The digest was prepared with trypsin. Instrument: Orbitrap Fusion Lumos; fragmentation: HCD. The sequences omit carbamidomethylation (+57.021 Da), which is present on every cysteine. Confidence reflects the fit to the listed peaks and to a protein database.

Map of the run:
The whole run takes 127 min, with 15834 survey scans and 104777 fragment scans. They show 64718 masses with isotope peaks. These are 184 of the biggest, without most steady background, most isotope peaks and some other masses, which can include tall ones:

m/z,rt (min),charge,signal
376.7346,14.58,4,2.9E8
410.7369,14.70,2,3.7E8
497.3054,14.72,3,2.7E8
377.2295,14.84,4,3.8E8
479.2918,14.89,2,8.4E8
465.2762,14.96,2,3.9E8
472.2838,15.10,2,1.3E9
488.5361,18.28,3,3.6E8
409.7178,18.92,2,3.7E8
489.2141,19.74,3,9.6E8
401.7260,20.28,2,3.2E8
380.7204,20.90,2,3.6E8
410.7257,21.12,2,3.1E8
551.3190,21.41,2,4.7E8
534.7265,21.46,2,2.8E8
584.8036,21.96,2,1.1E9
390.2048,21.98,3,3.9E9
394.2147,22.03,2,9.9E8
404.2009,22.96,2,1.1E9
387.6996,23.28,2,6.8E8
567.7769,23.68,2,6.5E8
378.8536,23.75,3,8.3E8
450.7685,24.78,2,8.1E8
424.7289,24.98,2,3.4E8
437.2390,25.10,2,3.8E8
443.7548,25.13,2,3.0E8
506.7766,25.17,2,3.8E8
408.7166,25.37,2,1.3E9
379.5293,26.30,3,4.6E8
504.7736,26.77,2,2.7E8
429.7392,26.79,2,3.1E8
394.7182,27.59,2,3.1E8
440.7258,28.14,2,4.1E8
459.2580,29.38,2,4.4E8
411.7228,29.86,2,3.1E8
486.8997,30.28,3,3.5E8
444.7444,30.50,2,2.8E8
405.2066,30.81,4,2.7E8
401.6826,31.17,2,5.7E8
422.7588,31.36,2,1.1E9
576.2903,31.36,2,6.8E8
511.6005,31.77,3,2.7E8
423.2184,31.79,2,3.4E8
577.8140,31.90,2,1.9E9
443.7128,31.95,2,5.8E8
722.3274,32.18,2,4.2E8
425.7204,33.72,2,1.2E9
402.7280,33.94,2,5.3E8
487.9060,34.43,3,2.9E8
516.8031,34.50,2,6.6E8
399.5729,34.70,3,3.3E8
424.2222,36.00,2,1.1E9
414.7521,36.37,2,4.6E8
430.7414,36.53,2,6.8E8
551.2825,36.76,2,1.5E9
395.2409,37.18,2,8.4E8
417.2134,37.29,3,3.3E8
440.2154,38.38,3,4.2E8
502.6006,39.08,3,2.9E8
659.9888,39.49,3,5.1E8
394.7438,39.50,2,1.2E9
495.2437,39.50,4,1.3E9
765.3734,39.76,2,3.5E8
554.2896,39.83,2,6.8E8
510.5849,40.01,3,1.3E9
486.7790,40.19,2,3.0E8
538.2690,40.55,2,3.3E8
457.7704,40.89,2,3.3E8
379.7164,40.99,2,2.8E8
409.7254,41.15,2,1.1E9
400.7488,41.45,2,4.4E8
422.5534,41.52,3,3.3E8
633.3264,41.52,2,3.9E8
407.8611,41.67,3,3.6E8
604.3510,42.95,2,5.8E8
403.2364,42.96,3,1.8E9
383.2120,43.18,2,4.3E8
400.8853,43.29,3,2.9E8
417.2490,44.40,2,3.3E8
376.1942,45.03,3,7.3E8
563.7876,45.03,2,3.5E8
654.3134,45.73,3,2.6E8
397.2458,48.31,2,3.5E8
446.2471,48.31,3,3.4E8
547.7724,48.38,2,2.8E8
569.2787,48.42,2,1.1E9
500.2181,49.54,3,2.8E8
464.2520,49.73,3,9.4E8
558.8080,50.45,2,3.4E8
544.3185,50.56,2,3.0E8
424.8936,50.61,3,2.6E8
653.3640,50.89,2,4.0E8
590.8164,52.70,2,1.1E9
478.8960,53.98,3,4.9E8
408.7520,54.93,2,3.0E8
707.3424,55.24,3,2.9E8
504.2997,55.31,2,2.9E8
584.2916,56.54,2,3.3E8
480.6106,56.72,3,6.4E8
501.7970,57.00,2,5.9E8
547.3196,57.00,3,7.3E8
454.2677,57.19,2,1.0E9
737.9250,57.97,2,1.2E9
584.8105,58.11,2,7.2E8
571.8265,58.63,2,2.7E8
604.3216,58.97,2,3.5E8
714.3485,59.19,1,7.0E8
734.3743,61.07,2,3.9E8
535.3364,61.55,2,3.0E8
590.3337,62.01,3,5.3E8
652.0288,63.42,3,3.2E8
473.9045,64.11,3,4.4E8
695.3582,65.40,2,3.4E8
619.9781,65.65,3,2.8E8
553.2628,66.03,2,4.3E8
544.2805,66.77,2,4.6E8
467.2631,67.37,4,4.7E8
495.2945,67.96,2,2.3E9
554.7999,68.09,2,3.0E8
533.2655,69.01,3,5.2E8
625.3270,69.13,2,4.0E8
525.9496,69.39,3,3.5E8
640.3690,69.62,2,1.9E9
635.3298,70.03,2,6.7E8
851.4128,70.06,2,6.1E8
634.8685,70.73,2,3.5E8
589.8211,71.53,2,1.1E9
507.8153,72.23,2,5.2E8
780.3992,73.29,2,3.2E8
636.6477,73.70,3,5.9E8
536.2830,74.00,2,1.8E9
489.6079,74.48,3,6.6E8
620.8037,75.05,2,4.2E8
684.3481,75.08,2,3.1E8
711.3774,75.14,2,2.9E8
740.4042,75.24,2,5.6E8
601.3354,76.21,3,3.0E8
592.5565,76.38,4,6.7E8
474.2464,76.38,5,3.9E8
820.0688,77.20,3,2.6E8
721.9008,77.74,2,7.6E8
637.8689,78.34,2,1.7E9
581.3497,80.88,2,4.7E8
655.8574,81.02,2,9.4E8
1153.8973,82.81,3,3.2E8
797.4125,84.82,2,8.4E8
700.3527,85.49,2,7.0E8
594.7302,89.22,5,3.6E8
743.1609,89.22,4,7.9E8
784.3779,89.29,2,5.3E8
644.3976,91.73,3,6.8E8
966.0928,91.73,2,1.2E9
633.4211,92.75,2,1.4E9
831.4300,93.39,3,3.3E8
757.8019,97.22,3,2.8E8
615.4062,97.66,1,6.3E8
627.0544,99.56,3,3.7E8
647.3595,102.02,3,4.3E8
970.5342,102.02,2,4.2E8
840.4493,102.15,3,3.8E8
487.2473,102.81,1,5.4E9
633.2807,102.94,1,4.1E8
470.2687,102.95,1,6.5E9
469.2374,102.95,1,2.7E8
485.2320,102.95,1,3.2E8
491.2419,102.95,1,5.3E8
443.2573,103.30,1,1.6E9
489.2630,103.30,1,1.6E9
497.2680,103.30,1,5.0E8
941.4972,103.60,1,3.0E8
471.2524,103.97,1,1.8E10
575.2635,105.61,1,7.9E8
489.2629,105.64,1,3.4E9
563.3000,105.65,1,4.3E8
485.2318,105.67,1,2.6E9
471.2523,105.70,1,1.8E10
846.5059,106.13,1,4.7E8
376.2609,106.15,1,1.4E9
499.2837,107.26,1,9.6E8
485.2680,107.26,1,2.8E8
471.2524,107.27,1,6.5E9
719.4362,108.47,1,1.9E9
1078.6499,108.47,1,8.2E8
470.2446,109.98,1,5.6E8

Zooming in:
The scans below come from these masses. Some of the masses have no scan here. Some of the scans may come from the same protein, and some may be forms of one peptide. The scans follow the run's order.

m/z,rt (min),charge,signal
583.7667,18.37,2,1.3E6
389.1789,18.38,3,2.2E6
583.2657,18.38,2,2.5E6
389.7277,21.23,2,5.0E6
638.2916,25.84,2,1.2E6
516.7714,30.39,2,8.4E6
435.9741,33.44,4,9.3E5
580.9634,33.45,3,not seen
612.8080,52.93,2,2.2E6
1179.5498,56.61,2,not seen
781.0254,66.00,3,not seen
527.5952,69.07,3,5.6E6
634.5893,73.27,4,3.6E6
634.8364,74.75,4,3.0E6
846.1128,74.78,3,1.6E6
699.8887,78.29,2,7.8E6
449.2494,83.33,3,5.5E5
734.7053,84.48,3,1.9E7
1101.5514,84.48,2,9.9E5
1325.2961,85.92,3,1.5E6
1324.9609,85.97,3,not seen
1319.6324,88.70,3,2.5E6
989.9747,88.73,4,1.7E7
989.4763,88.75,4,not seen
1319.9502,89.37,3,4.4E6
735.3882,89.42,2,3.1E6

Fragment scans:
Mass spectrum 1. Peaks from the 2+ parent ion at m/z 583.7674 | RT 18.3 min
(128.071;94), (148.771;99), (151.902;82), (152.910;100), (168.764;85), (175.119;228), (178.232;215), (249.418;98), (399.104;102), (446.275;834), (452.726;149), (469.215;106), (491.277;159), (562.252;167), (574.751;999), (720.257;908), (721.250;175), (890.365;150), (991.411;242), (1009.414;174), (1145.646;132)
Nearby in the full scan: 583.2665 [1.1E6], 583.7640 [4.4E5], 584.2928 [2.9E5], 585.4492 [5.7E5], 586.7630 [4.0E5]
Interpreted peaks: 175.119 y1, 446.275 y4, 1009.414 y8, 720.257 b5, 890.365 b7, 991.411 b8, 574.751 precursor-NH3 2+
Sequence: RCCQDGLTR picked at isotope +1 (98%)

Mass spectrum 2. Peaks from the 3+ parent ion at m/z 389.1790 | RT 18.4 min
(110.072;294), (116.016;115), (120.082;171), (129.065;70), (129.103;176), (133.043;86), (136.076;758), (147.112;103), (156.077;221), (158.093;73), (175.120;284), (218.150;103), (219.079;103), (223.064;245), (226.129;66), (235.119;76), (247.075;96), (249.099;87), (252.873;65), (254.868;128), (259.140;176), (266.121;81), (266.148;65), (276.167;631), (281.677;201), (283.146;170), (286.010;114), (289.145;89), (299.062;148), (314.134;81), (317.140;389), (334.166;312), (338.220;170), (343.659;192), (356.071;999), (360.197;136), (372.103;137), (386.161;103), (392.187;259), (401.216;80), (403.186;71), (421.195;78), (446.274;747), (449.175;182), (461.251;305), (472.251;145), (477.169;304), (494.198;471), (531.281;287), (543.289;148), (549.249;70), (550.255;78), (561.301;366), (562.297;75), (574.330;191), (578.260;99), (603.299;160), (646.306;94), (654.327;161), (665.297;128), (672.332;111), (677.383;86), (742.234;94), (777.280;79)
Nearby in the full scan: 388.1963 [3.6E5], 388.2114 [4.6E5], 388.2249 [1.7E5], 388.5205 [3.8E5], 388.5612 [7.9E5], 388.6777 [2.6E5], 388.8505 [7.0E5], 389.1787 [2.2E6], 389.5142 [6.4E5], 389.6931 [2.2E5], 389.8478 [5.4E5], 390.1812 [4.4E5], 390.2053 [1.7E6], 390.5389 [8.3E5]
Interpreted peaks: 175.120 y1, 276.167 y2, 446.274 y4, 561.301 y5, 317.140 b2, 477.169 b3, 777.280 b6, 158.093 y1-NH3, 259.140 y2-NH3, 543.289 y5-H2O, 672.332 y6-NH3, 289.145 a2, 449.175 a3, 133.043 immonium C(cam)
Sequence: RCCQDGLTR (99%)

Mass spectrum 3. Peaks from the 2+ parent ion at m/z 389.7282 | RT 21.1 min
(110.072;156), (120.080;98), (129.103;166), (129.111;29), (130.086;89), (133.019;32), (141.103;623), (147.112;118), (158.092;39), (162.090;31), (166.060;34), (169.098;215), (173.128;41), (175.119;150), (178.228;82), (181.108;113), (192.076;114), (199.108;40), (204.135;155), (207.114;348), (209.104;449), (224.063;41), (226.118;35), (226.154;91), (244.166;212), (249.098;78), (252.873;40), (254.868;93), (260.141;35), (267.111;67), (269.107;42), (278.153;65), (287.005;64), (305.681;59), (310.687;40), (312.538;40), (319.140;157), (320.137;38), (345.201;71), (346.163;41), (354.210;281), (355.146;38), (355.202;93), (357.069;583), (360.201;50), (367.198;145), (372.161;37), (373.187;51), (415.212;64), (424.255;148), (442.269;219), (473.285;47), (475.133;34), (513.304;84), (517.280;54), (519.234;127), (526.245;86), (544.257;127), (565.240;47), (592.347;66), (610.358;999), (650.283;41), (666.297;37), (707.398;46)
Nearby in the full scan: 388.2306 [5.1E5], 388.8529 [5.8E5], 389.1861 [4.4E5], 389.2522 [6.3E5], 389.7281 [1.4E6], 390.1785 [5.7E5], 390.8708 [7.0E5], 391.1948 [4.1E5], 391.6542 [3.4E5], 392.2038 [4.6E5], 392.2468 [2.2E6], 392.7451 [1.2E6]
Interpreted peaks: 147.112 y1, 244.166 y2, 442.269 y4, 513.304 y5, 610.358 y6, 305.681 y6 2+, 707.398 y7, 354.210 y7 2+, 169.098 b2, 129.103 y1-H2O, 130.086 y1-NH3, 226.154 y2-H2O, 424.255 y4-H2O, 592.347 y6-H2O, 345.201 y7-H2O 2+, 517.280 b6-H2O, 141.103 a2, 199.108 PT internal, 367.198 PAPT internal
Sequence: APPAPTPK (99%)

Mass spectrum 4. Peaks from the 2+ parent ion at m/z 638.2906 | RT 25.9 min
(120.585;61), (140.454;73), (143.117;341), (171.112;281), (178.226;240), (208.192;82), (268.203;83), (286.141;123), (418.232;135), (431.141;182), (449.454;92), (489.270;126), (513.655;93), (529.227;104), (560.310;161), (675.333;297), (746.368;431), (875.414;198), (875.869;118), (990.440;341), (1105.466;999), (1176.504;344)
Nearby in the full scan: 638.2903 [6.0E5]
Interpreted peaks: 418.232 y4, 489.270 y5, 560.310 y6, 675.333 y7, 746.368 y8, 875.414 y9, 990.440 y10, 1105.466 y11, 1176.504 y12, 171.112 b2, 286.141 b3, 143.117 a2, 431.141 ADDE internal
Sequence: VADDEADAAAEAK (99%)

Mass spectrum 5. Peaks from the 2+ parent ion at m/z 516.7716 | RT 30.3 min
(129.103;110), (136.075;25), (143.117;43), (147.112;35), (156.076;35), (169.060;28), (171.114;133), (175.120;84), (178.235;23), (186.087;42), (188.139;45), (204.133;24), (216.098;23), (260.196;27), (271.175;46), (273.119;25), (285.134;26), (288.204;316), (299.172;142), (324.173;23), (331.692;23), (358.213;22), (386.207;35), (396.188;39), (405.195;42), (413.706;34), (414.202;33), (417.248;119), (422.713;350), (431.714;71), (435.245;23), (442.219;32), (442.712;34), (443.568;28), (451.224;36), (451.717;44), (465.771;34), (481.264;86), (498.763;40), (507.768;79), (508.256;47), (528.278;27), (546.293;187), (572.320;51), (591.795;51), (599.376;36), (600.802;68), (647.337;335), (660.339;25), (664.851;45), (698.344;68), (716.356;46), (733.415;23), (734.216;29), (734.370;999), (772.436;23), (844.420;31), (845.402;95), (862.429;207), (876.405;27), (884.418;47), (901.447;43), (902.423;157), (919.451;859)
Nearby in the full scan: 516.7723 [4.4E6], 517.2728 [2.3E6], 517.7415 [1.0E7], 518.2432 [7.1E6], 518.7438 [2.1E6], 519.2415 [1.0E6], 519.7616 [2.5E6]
Interpreted peaks: 175.120 y1, 288.204 y2, 417.248 y3, 546.293 y4, 647.337 y5, 324.173 y5 2+, 734.370 y6, 862.429 y7, 431.714 y7 2+, 919.451 y8, 171.114 b2, 299.172 b3, 386.207 b4, 528.278 y4-H2O, 716.356 y6-H2O, 844.420 y7-H2O, 845.402 y7-NH3, 422.713 y7-H2O 2+, 901.447 y8-H2O, 902.423 y8-NH3, 451.224 y8-H2O 2+, 451.717 y8-NH3 2+, 143.117 a2, 271.175 a3, 507.768 precursor-H2O 2+, 508.256 precursor-NH3 2+, 186.087 GQ internal, 216.098 QS internal, 273.119 GQS internal
Sequence: LGQSTEELR (95%)

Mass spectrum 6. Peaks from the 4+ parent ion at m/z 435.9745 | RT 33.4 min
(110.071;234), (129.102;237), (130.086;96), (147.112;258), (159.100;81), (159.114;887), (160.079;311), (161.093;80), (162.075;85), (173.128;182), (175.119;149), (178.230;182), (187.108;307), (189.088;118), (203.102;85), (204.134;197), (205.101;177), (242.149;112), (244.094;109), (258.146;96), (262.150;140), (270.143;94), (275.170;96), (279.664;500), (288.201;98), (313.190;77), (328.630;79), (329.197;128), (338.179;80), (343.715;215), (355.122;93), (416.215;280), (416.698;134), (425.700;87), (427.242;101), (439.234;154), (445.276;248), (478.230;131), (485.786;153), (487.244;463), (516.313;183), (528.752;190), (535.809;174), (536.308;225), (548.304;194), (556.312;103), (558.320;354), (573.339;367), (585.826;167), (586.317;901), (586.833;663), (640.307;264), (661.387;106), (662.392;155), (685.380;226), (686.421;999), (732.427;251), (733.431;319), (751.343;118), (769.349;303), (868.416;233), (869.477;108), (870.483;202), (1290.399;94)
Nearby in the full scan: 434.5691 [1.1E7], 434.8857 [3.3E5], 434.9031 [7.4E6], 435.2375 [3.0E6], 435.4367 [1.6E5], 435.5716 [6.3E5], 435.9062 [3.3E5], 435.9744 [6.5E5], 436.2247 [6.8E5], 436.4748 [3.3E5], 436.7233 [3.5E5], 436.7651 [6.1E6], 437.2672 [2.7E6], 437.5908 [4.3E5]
Interpreted peaks: 147.112 y1, 204.134 y2, 416.215 y4, 640.307 y6, 769.349 y7, 868.416 y8, 478.230 y9 2+, 528.752 y10 2+, 487.244 b4, 586.317 b5, 685.380 b6, 129.102 y1-H2O, 130.086 y1-NH3, 187.108 y2-NH3, 751.343 y7-H2O, 558.320 a5, 110.071 immonium H
Sequence: LRGCVVTSVESHPDGK (99%)

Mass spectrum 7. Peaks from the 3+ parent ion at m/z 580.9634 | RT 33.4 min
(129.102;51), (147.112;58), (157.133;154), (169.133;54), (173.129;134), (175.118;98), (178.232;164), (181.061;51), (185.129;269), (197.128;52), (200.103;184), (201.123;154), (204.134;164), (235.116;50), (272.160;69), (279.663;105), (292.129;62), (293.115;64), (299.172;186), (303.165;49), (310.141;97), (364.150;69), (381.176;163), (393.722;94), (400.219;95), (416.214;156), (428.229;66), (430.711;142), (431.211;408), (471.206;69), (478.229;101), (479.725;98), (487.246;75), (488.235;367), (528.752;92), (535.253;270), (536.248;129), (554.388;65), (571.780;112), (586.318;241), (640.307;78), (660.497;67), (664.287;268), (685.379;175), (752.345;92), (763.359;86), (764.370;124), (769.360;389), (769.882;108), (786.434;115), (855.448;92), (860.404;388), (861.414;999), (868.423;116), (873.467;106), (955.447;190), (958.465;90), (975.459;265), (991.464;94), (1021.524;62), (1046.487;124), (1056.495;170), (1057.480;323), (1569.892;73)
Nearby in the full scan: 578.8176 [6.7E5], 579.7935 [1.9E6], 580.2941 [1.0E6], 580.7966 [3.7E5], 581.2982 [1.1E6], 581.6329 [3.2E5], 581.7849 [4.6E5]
The same neutral mass as scan 6, at another charge and at about the same time. The peaks in common include scan 6's y1, y2, y4, y6, y7, y8, y9 2+ and y10 2+.
Interpreted peaks: 147.112 y1, 204.134 y2, 416.214 y4, 640.307 y6, 769.360 y7, 868.423 y8, 955.447 y9, 478.229 y9 2+, 1056.495 y10, 528.752 y10 2+, 487.246 b4, 586.318 b5, 685.379 b6, 786.434 b7, 393.722 b7 2+, 873.467 b8, 129.102 y1-H2O, 535.253 y5-H2O, 536.248 y5-NH3, 235.116 b4-H2O 2+, 855.448 b8-H2O, 428.229 b8-H2O 2+
Sequence: LRGCVVTSVESHPDGK (99%)

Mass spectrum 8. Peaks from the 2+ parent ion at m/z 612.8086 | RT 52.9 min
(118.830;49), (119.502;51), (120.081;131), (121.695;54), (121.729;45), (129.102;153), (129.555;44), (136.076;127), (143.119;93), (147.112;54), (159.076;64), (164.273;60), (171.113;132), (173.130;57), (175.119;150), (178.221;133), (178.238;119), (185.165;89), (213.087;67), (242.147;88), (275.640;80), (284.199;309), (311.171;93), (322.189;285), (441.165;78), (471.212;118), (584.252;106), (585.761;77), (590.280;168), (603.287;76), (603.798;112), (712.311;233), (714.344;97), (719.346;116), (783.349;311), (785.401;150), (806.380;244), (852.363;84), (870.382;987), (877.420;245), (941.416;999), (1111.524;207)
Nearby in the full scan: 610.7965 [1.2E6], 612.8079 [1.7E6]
Interpreted peaks: 175.119 y1, 322.189 y2, 584.252 y4, 712.311 y5, 783.349 y6, 870.382 y7, 941.416 y8, 471.212 y8 2+, 1111.524 y10, 171.113 b2, 284.199 b3, 719.346 y6-CH4SO, 806.380 y7-CH4SO, 852.363 y7-H2O, 877.420 y8-CH4SO, 143.119 a2, 603.798 precursor-H2O 2+, 159.076 AS internal, 120.081 immonium F
Sequence: LGIASAQM[Oxidation]DFR (99%)

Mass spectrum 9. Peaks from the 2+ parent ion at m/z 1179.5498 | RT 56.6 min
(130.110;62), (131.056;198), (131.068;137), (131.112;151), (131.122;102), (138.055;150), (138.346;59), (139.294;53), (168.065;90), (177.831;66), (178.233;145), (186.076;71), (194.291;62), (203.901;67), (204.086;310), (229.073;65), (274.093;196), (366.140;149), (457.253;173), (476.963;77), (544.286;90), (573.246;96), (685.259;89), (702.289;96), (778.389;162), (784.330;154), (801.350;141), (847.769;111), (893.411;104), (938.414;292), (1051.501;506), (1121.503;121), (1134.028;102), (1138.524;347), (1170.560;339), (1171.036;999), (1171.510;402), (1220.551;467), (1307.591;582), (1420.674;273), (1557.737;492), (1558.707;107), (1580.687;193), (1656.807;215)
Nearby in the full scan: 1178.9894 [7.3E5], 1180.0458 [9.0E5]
Interpreted peaks: 457.253 y4, 544.286 y5, 778.389 y7, 893.411 y8, 1220.551 y11, 1307.591 y12, 1420.674 y13, 1557.737 y14, 1656.807 y15, 573.246 b5, 702.289 b6, 801.350 b7, 938.414 b8, 1051.501 b9, 1138.524 b10, 1580.687 b14, 685.259 b6-NH3, 784.330 b7-NH3, 1121.503 b10-NH3, 1170.560 precursor-H2O 2+, 1171.036 precursor-NH3 2+
Sequence: CGNQLEVHLSPETDAYSPGQR (99%)

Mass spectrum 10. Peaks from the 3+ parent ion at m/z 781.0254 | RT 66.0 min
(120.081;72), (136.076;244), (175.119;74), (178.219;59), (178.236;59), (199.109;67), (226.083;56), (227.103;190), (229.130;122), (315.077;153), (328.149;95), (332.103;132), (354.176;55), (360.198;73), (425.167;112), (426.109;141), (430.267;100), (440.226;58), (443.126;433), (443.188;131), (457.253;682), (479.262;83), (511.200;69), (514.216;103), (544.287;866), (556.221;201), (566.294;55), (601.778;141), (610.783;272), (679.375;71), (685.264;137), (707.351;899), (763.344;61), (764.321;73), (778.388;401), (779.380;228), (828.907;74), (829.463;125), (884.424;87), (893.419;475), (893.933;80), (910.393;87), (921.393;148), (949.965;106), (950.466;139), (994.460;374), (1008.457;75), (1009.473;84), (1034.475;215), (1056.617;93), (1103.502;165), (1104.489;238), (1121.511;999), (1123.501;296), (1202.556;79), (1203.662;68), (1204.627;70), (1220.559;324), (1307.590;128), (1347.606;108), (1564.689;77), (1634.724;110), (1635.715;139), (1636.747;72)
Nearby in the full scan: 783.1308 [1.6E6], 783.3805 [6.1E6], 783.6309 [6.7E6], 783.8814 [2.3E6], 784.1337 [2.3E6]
Against scan 9, this peptide measures about 17.03 Da lighter. Shared peaks include scan 9's y4, y5, y7, y8, y11 and y12. Shifted by that mass: that scan's b5 to 556.221, b6 to 685.264, b8 to 921.393, b9 to 1034.475, b10 to 1121.511.
Interpreted peaks: 175.119 y1, 360.198 y3, 457.253 y4, 229.130 y4 2+, 544.287 y5, 707.351 y6, 354.176 y6 2+, 778.388 y7, 893.419 y8, 994.460 y9, 1123.501 y10, 1220.559 y11, 610.783 y11 2+, 1307.590 y12, 779.380 y14 2+, 828.907 y15 2+, 949.965 y17 2+, 332.103 b3, 556.221 b5, 685.264 b6, 921.393 b8, 1034.475 b9, 1121.511 b10, 1347.606 b12, 1634.724 b15, 440.226 y4-NH3, 1202.556 y11-H2O, 601.778 y11-H2O 2+, 884.424 y16-H2O 2+, 315.077 b3-NH3, 426.109 b4-NH3, 1103.502 b10-H2O, 1104.489 b10-NH3, 199.109 PE-CO internal, 226.083 NQ[Ammonia-loss] internal, 227.103 PE internal, 328.149 PET internal, 479.262 LEVH internal, 514.216 PETDA internal, 136.076 immonium Y, 950.466 y17 2+ iso1, 1635.715 b15 iso1
Sequence: CGNQ[Ammonia-loss]LEVHLSPETDAYSPGQR (55%) / CGN[Ammonia-loss]QLEVHLSPETDAYSPGQR (20%) / anything else (25%)
Positional isomers that this scan does not fully resolve.

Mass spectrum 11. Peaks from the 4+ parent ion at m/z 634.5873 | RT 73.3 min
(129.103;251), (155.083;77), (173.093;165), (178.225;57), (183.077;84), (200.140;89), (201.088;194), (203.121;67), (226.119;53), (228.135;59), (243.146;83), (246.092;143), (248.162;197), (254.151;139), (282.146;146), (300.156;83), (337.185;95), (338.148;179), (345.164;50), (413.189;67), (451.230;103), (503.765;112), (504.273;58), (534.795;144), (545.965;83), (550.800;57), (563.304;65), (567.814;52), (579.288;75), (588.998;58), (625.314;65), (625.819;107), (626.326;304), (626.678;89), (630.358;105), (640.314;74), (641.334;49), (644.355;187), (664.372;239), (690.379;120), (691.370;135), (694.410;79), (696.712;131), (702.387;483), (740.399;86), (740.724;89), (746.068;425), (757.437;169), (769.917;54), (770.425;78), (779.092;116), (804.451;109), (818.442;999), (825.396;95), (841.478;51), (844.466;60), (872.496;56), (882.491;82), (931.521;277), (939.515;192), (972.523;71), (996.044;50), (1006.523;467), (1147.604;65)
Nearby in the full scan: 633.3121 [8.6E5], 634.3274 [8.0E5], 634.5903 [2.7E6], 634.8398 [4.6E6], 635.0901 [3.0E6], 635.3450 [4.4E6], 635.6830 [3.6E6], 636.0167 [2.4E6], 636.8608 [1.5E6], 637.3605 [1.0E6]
Interpreted peaks: 248.162 y2, 1006.523 y9, 503.765 y9 2+, 567.814 y10 2+, 769.917 y14 2+, 818.442 y15 2+, 545.965 y15 3+, 882.491 y16 2+, 939.515 y17 2+, 626.678 y17 3+, 664.372 y18 3+, 702.387 y19 3+, 746.068 y20 3+, 779.092 y21 3+, 201.088 b2, 300.156 b3, 129.103 y1-H2O, 183.077 b2-H2O, 282.146 b3-H2O, 413.189 b4-H2O, 640.314 b6-H2O, 173.093 a2, 155.083 PG internal, 200.140 NI-CO internal, 228.135 NI internal, 243.146 NK internal, 246.092 MN internal, 770.425 y14 2+ iso1
Sequence: EAVMNINKPGSLFKPTNGFLETK (99%)
Another precursor seems to contribute: RPTAAFISQQLQSLESK, charge 3, m/z 635.35; its peaks: 563.304 y5, 644.355 b6, 757.437 b7, 804.451 y7, 844.466 b8, 972.523 b9, 1147.604 y10

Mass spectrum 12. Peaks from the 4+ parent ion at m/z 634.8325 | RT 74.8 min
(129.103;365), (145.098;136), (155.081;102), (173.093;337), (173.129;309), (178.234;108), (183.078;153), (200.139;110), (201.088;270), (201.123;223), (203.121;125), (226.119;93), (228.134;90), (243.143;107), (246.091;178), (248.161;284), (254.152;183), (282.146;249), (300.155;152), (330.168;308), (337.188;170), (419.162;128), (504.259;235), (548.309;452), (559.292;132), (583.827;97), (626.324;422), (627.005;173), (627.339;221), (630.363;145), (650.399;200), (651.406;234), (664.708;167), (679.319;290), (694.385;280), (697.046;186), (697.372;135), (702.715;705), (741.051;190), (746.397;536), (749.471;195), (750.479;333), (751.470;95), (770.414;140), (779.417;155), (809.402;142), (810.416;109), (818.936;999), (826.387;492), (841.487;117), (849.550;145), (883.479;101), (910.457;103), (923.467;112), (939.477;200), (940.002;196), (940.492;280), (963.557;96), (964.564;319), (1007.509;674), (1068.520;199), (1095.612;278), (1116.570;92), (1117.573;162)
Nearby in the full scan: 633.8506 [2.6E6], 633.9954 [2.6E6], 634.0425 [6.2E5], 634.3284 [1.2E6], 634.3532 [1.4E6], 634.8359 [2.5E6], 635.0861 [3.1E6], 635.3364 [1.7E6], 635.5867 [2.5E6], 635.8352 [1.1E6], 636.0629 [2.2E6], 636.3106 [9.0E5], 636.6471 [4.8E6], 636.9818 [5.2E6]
Against scan 11, this peptide measures about 0.98 Da heavier. Recurring here: that scan's b2, b3 and y2. Moved by the same mass, divided by the ion's charge: that scan's y9 to 1007.509, y9 2+ to 504.259, y14 2+ to 770.414, y15 2+ to 818.936, y17 2+ to 940.002.
Interpreted peaks: 248.161 y2, 694.385 y6, 809.402 y7, 910.457 y8, 1007.509 y9, 504.259 y9 2+, 770.414 y14 2+, 818.936 y15 2+, 940.002 y17 2+, 627.005 y17 3+, 664.708 y18 3+, 702.715 y19 3+, 746.397 y20 3+, 779.417 y21 3+, 201.088 b2, 300.155 b3, 129.103 y1-H2O, 810.416 y15-NH3 2+, 183.078 b2-H2O, 282.146 b3-H2O, 173.093 a2, 155.081 PG internal, 173.129 SL-CO internal, 200.139 NI-CO internal, 201.123 SL internal, 228.134 NI internal, 246.091 MN internal, 630.363 PGSLFK internal, 627.339 y17 3+ iso1
Sequence: EAVMNINKPGSLFKPTN[Deamidated]GFLETK (98%)

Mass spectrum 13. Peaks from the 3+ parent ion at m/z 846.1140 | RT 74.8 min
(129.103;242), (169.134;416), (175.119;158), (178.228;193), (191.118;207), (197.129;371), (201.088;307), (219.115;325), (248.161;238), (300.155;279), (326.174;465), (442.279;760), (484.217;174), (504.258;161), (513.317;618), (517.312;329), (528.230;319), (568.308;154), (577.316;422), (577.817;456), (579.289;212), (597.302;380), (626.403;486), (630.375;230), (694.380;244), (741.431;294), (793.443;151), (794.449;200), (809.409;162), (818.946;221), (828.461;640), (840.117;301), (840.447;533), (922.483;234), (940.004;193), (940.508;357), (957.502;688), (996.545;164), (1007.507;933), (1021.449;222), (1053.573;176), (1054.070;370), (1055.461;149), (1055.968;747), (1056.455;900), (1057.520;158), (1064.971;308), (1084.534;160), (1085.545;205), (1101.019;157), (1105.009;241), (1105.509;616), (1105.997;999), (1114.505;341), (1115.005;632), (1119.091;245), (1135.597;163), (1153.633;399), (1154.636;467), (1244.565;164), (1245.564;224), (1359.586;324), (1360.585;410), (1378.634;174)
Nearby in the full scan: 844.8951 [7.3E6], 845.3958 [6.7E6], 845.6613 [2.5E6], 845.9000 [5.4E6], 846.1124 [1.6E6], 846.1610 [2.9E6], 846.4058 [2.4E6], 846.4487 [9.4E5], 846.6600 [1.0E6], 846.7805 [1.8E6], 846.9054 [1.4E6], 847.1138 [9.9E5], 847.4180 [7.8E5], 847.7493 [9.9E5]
The same neutral mass as scan 12, in a different charge state and at about the same time. Shared peaks include scan 12's b3, y2, y6, y7, y9, y9 2+, y15 2+ and y17 2+.
Interpreted peaks: 248.161 y2, 694.380 y6, 809.409 y7, 1007.507 y9, 504.258 y9 2+, 1135.597 y10, 568.308 y10 2+, 818.946 y15 2+, 940.004 y17 2+, 996.545 y18 2+, 1053.573 y19 2+, 1119.091 y20 2+, 201.088 b2, 300.155 b3, 129.103 y1-H2O, 840.117 precursor-H2O 3+, 840.447 precursor-NH3 3+, 940.508 y17 2+ iso1, 1054.070 y19 2+ iso1
Sequence: EAVMNINKPGSLFKPTN[Deamidated]GFLETK (98%)

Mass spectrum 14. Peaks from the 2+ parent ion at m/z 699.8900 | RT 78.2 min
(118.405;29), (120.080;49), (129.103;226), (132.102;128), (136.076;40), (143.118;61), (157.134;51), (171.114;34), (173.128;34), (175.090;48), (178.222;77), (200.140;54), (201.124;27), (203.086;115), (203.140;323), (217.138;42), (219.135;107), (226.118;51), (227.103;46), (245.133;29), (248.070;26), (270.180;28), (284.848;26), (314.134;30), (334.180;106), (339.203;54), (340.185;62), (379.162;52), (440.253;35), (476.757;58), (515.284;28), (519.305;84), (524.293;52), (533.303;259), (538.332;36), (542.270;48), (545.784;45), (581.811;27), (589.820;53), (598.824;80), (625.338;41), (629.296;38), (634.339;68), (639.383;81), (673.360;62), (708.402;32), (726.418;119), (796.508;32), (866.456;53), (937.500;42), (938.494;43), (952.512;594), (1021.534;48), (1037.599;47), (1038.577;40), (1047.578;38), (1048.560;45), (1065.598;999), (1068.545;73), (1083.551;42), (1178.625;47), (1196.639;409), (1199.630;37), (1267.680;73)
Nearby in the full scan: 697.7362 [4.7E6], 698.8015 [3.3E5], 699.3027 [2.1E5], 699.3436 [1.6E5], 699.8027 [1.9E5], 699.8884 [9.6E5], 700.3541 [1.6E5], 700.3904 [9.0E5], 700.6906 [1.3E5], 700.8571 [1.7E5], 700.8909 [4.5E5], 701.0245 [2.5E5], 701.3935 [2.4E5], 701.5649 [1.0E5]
Interpreted peaks: 132.102 y1, 203.140 y2, 334.180 y3, 673.360 y6, 1199.630 y11, 200.140 b2, 538.332 b5, 639.383 b6, 726.418 b7, 952.512 b9, 476.757 b9 2+, 1065.598 b10, 533.303 b10 2+, 1196.639 b11, 598.824 b11 2+, 1267.680 b12, 634.339 b12 2+, 708.402 b7-H2O, 1047.578 b10-H2O, 1048.560 b10-NH3, 524.293 b10-H2O 2+, 1178.625 b11-H2O, 589.820 b11-H2O 2+, 625.338 b12-H2O 2+, 1037.599 a10, 175.090 MA-CO internal, 203.086 MA internal, 217.138 LM-CO internal, 226.118 PQ internal, 227.103 PE internal, 245.133 LM internal, 314.134 SPE internal, 339.203 PQL internal, 340.185 PEL internal, 440.253 PQLT internal
Sequence: KAPQLTSPELMAL (99%)

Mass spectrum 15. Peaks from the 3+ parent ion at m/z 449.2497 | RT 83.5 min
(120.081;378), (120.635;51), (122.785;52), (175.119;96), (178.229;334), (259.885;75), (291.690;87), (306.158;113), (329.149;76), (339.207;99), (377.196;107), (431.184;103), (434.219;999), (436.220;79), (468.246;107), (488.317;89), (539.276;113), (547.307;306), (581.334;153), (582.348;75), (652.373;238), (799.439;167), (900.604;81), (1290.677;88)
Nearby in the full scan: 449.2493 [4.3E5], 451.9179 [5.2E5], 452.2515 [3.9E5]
Interpreted peaks: 175.119 y1, 306.158 y2, 377.196 y3, 434.219 y4, 547.307 y5, 581.334 b5, 652.373 b6, 799.439 b7, 329.149 QEA internal, 468.246 PIQE internal, 120.081 immonium F
Sequence: LPIQEAFLGAMR (99%)

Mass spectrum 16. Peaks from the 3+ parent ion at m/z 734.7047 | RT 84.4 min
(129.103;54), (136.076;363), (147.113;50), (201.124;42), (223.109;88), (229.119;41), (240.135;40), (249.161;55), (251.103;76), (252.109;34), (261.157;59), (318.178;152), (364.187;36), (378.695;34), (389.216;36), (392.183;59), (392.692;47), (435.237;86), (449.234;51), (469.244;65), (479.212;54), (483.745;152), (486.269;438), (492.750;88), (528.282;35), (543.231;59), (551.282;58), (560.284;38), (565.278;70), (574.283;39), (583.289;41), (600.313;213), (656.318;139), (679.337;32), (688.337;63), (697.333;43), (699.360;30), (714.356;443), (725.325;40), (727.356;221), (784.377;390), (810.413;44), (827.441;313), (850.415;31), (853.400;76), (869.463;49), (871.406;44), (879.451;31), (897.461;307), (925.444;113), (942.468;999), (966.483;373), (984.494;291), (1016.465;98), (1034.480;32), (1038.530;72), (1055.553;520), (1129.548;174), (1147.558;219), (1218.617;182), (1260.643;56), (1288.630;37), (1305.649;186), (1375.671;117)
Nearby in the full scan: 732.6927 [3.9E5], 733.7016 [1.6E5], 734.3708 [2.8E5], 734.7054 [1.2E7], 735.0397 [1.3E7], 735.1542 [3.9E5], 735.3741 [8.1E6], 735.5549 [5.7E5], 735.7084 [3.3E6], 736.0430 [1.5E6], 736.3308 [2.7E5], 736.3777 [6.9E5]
Interpreted peaks: 147.113 y1, 261.157 y2, 318.178 y3, 389.216 y4, 486.269 y5, 600.313 y6, 714.356 y7, 827.441 y8, 942.468 y9, 1055.553 y10, 528.282 y10 2+, 1218.617 y11, 1305.649 y12, 252.109 b3, 543.231 b6, 656.318 b7, 727.356 b8, 784.377 b9, 392.692 b9 2+, 897.461 b10, 449.234 b10 2+, 984.494 b11, 492.750 b11 2+, 1147.558 b12, 574.283 b12 2+, 1260.643 b13, 1375.671 b14, 688.337 b14 2+, 129.103 y1-H2O, 469.244 y5-NH3, 583.289 y6-NH3, 697.333 y7-NH3, 810.413 y8-NH3, 925.444 y9-NH3, 1038.530 y10-NH3, 1288.630 y12-NH3, 879.451 b10-H2O, 966.483 b11-H2O, 483.745 b11-H2O 2+, 1129.548 b12-H2O, 565.278 b12-H2O 2+, 679.337 b14-H2O 2+, 850.415 b17-NH3 2+, 699.360 a8, 869.463 a10, 201.124 LS internal, 223.109 SY-CO internal, 229.119 LD internal, 251.103 SY internal, 364.187 LSY internal, 392.183 YLD internal, 479.212 SYLD internal, 136.076 immonium Y
Sequence: GGHSGFLAGLSYLDLNNPAGNK (99%)

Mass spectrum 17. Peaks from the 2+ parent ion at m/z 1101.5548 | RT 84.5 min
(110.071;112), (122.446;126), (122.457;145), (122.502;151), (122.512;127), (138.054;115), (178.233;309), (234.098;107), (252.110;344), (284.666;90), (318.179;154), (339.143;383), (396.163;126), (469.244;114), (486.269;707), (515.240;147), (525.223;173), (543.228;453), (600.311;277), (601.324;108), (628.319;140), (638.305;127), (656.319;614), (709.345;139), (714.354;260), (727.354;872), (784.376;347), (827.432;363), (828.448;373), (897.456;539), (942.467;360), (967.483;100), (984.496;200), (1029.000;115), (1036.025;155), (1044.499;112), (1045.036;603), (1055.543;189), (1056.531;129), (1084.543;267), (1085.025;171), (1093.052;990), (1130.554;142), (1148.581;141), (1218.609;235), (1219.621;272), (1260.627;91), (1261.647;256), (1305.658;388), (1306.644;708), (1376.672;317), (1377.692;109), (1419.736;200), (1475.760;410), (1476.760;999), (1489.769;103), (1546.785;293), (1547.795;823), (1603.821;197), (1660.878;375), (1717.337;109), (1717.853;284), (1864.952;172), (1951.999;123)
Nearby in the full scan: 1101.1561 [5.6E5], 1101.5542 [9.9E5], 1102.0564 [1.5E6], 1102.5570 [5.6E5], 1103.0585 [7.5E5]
Same neutral mass as scan 16, in a different charge state and at about the same time. Recurring here: that scan's y5, y6, y7, y8, y9, y10, y11 and y12.
Interpreted peaks: 318.179 y3, 486.269 y5, 600.311 y6, 714.354 y7, 827.432 y8, 942.467 y9, 1055.543 y10, 1218.609 y11, 1305.658 y12, 1475.760 y14, 1546.785 y15, 252.110 b3, 339.143 b4, 396.163 b5, 543.228 b6, 656.319 b7, 727.354 b8, 784.376 b9, 897.456 b10, 984.496 b11, 1260.627 b13, 469.244 y5-NH3, 967.483 y19-NH3 2+, 1036.025 y20-NH3 2+, 234.098 b3-H2O, 525.223 b6-H2O, 638.305 b7-H2O, 709.345 b8-H2O, 515.240 a6, 628.319 a7, 1093.052 precursor-NH3 2+, 110.071 immonium H, 1219.621 y11 iso1
Sequence: GGHSGFLAGLSYLDLNNPAGNK (99%)

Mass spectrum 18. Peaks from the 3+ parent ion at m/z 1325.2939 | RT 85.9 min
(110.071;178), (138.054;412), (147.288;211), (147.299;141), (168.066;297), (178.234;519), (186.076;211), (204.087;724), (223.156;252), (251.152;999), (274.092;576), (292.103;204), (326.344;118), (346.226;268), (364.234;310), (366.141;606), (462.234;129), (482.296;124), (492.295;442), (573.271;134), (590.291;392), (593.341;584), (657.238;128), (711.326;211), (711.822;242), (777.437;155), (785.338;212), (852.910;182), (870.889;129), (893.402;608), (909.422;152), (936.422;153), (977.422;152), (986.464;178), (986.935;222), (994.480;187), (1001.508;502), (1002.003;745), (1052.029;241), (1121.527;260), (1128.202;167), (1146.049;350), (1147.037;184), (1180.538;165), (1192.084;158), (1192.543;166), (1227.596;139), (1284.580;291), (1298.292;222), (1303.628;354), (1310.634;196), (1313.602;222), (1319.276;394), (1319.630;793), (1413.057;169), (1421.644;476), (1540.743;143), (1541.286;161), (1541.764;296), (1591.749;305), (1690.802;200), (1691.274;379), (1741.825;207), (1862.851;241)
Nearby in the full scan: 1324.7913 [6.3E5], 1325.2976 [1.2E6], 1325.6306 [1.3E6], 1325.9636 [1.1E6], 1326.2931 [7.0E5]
Interpreted peaks: 462.234 y3, 590.291 y4, 893.402 y7, 1121.527 y9, 1284.580 y10, 1421.644 y11, 711.326 y11 2+, 1591.749 y13, 852.910 y14 2+, 1001.508 y17 2+, 1052.029 y18 2+, 1146.049 y20 2+, 251.152 b2, 364.234 b3, 492.295 b4, 593.341 b5, 777.437 b7, 994.480 b9, 1180.538 b11, 711.822 b13 2+, 785.338 b14 2+, 1540.743 b28 2+, 573.271 y4-NH3, 346.226 b3-H2O, 977.422 b18-H2O 2+, 223.156 a2, 1303.628 precursor-CH4SO 3+, 1319.276 precursor-NH3 3+, 482.296 PTVIA internal, 110.071 immonium H, 1002.003 y17 2+ iso1
Sequence: HLIQTPSGCGEQNM[Oxidation]IGMTPTVIAVHYLDSTDQWEK picked at isotope +1 (40%) / HLIQTPSGCGEQN[Deamidated]M[Oxidation]IGMTPTVIAVHYLDSTDQWEK (35%) / HLIQTPSGCGEQ[Deamidated]NM[Oxidation]IGMTPTVIAVHYLDSTDQWEK (10%) / anything else (15%)

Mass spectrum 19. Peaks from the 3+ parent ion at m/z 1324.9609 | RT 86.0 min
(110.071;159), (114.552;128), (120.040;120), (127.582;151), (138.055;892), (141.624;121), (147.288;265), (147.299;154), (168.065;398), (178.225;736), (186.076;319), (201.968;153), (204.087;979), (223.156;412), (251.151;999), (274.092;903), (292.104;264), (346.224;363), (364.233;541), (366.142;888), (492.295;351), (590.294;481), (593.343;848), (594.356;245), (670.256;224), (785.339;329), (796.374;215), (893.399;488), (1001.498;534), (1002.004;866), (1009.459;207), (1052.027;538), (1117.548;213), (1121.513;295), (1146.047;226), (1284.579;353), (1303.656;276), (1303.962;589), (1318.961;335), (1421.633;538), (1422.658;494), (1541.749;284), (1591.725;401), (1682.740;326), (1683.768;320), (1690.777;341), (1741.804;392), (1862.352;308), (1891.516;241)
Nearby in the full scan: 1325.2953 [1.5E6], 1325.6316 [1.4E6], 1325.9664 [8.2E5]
Interpreted peaks: 590.294 y4, 893.399 y7, 1121.513 y9, 1284.579 y10, 1421.633 y11, 1591.725 y13, 796.374 y13 2+, 1001.498 y17 2+, 1052.027 y18 2+, 1117.548 y19 2+, 1146.047 y20 2+, 1690.777 y30 2+, 251.151 b2, 364.233 b3, 492.295 b4, 593.343 b5, 1422.658 b13, 785.339 b14 2+, 1682.740 b15, 346.224 b3-H2O, 1683.768 b31-NH3 2+, 223.156 a2, 1318.961 precursor-H2O 3+, 110.071 immonium H, 1002.004 y17 2+ iso1
Sequence: HLIQTPSGCGEQNM[Oxidation]IGMTPTVIAVHYLDSTDQWEK (90%)

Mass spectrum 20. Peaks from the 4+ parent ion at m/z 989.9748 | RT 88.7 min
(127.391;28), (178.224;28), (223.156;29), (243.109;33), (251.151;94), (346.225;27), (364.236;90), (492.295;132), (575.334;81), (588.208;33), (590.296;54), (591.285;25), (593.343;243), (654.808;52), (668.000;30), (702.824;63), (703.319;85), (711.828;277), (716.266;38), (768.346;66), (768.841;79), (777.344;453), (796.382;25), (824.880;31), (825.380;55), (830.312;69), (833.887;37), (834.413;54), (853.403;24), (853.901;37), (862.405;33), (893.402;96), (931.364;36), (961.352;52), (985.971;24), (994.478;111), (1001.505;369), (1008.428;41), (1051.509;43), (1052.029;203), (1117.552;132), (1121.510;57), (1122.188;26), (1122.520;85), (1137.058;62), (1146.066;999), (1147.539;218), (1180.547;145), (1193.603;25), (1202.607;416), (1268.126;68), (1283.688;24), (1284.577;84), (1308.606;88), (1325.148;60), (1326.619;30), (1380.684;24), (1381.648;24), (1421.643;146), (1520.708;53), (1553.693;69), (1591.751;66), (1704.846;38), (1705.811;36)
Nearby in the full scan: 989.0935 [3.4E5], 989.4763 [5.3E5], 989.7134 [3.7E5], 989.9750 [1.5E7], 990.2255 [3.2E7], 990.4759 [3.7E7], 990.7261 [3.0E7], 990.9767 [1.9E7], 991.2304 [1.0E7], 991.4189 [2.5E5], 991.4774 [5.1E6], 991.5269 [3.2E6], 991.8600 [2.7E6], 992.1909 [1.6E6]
Compared with scan 19, the neutral mass is about 15.99 Da lighter. Recurring here: that scan's y10, y11, y13, y13 2+, y17 2+, y18 2+, y19 2+ and y20 2+. Moved by the same mass, divided by the ion's charge: that scan's b14 2+ to 777.344.
Interpreted peaks: 590.296 y4, 893.402 y7, 1008.428 y8, 1121.510 y9, 1284.577 y10, 1421.643 y11, 1520.708 y12, 1591.751 y13, 796.382 y13 2+, 1704.846 y14, 1001.505 y17 2+, 668.000 y17 3+, 1052.029 y18 2+, 1117.552 y19 2+, 1146.066 y20 2+, 1202.607 y21 2+, 1268.126 y22 2+, 1325.148 y23 2+, 1122.188 y30 3+, 251.151 b2, 364.236 b3, 492.295 b4, 593.343 b5, 994.478 b9, 1051.509 b10, 1180.547 b11, 1308.606 b12, 654.808 b12 2+, 711.828 b13 2+, 1553.693 b14, 777.344 b14 2+, 833.887 b15 2+, 862.405 b16 2+, 1137.058 y20-H2O 2+, 1193.603 y21-H2O 2+, 346.225 b3-H2O, 575.334 b5-H2O, 702.824 b13-H2O 2+, 703.319 b13-NH3 2+, 768.346 b14-H2O 2+, 768.841 b14-NH3 2+, 824.880 b15-H2O 2+, 825.380 b15-NH3 2+, 853.403 b16-H2O 2+, 853.901 b16-NH3 2+, 223.156 a2, 243.109 QN internal, 588.208 PSGCGE internal, 1122.520 y30 3+ iso1
Sequence: HLIQTPSGCGEQNMIGMTPTVIAVHYLDSTDQWEK (99%)

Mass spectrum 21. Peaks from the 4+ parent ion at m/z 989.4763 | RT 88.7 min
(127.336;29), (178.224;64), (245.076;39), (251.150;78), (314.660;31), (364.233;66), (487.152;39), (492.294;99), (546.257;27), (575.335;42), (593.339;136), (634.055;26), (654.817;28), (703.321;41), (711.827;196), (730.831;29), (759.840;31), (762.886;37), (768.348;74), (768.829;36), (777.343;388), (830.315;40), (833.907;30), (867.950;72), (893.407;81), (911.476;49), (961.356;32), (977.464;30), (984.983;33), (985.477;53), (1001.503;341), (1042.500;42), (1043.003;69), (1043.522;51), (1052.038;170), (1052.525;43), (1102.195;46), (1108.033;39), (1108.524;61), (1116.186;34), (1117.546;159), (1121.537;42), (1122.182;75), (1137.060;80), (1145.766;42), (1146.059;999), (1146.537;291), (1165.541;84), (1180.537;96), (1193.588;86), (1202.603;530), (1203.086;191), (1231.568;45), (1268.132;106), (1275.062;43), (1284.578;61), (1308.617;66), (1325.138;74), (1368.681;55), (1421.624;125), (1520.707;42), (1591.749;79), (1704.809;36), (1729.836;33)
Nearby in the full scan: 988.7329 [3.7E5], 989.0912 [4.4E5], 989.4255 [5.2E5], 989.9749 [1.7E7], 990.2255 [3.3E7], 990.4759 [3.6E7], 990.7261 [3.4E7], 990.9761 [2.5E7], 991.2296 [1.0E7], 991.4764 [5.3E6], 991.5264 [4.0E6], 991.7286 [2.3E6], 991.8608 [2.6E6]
Interpreted peaks: nothing assigned
Sequence: unidentified

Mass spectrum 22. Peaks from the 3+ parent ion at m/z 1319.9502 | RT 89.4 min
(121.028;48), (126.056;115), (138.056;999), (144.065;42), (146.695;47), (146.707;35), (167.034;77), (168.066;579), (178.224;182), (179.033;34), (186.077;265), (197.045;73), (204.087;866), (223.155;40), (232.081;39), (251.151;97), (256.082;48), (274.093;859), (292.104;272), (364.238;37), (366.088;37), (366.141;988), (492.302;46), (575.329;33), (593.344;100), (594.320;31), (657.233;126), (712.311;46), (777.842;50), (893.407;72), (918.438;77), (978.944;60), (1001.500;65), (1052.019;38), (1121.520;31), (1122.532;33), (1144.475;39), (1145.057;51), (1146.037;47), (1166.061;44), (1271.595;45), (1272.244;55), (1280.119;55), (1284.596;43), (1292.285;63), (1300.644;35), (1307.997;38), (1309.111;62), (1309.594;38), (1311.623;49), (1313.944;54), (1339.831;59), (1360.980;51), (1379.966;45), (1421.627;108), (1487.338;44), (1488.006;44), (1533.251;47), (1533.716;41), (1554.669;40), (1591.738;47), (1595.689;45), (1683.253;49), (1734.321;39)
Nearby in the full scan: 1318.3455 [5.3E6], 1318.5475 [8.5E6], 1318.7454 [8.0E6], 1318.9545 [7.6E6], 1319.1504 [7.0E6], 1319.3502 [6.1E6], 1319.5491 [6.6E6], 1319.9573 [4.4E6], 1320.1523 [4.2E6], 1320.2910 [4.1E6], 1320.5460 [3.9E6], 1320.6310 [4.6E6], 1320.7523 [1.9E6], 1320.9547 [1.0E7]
Relative to scan 20, this peptide measures about 0.96 Da heavier. Shared peaks include that scan's b5, y7, y9, y10, y11, y13, y17 2+ and y18 2+. Shifted by that mass, divided by the ion's charge: scan 20's b12 to 1309.594, b13 2+ to 712.311, b14 to 1554.669.
Interpreted peaks: 893.407 y7, 1121.520 y9, 1284.596 y10, 1421.627 y11, 1591.738 y13, 1001.500 y17 2+, 1052.019 y18 2+, 1146.037 y20 2+, 1683.253 y30 2+, 251.151 b2, 364.238 b3, 492.302 b4, 593.344 b5, 1309.594 b12, 712.311 b13 2+, 1554.669 b14, 777.842 b14 2+, 978.944 b18 2+, 1533.251 b28 2+, 575.329 b5-H2O, 223.155 a2, 1313.944 precursor-H2O 3+, 1122.532 y9 iso1
Sequence: HLIQTPSGCGEQ[Deamidated]NMIGMTPTVIAVHYLDSTDQWEK (70%) / HLIQTPSGCGEQN[Deamidated]MIGMTPTVIAVHYLDSTDQWEK (10%) / anything else (20%)
Positional isomers that this scan does not fully resolve.

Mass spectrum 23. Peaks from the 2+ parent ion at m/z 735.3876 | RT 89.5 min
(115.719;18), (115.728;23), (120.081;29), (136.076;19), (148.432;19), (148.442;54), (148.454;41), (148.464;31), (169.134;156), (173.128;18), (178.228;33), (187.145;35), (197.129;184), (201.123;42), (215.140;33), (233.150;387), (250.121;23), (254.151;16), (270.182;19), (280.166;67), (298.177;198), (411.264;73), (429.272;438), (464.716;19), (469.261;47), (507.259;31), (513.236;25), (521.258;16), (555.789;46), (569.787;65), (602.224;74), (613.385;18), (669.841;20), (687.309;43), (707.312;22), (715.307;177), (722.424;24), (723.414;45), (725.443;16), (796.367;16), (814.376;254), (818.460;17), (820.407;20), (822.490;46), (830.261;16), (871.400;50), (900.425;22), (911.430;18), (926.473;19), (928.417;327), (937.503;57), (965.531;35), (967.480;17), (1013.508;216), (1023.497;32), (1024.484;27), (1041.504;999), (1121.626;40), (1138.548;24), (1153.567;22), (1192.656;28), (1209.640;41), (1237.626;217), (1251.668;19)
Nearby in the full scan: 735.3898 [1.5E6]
Interpreted peaks: 233.150 y2, 429.272 y4, 602.224 b5, 715.307 b6, 814.376 b7, 871.400 b8, 928.417 b9, 464.716 b9 2+, 1041.504 b10, 521.258 b10 2+, 1138.548 b11, 569.787 b11 2+, 1237.626 b12, 669.841 b13 2+, 215.140 y2-H2O, 411.264 y4-H2O, 796.367 b7-H2O, 1023.497 b10-H2O, 687.309 a6, 900.425 a9, 1013.508 a10, 169.134 PV-CO internal, 173.128 VT-CO internal, 197.129 PV internal, 201.123 VT internal, 270.182 LVG internal, 280.166 PVT-H2O internal, 298.177 PVT internal, 120.081 immonium F
Sequence: DSFDHLVGGIPVTL (99%)

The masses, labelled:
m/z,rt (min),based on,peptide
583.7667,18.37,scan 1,RCCQDGLTR picked at isotope +1
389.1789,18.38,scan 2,RCCQDGLTR
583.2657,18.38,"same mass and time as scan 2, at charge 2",RCCQDGLTR
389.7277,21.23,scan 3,APPAPTPK
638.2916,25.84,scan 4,VADDEADAAAEAK
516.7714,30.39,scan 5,LGQSTEELR
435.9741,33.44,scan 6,LRGCVVTSVESHPDGK
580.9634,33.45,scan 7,LRGCVVTSVESHPDGK
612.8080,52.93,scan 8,LGIASAQM[Oxidation]DFR
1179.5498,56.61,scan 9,CGNQLEVHLSPETDAYSPGQR
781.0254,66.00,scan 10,CGNQ[Ammonia-loss]LEVHLSPETDAYSPGQR (uncertain)
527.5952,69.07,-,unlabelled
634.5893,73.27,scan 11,EAVMNINKPGSLFKPTNGFLETK
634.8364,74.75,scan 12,EAVMNINKPGSLFKPTN[Deamidated]GFLETK
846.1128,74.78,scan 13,EAVMNINKPGSLFKPTN[Deamidated]GFLETK
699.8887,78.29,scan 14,KAPQLTSPELMAL
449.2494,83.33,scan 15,LPIQEAFLGAMR
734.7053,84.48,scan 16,GGHSGFLAGLSYLDLNNPAGNK
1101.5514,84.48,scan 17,GGHSGFLAGLSYLDLNNPAGNK
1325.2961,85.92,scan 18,HLIQTPSGCGEQNM[Oxidation]IGMTPTVIAVHYLDSTDQWEK picked at isotope +1 (modification uncertain)
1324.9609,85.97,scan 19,HLIQTPSGCGEQNM[Oxidation]IGMTPTVIAVHYLDSTDQWEK
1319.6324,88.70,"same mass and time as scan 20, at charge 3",HLIQTPSGCGEQNMIGMTPTVIAVHYLDSTDQWEK
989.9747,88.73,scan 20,HLIQTPSGCGEQNMIGMTPTVIAVHYLDSTDQWEK
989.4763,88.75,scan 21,unlabelled
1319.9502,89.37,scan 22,HLIQTPSGCGEQ[Deamidated]NMIGMTPTVIAVHYLDSTDQWEK (uncertain)
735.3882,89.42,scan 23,DSFDHLVGGIPVTL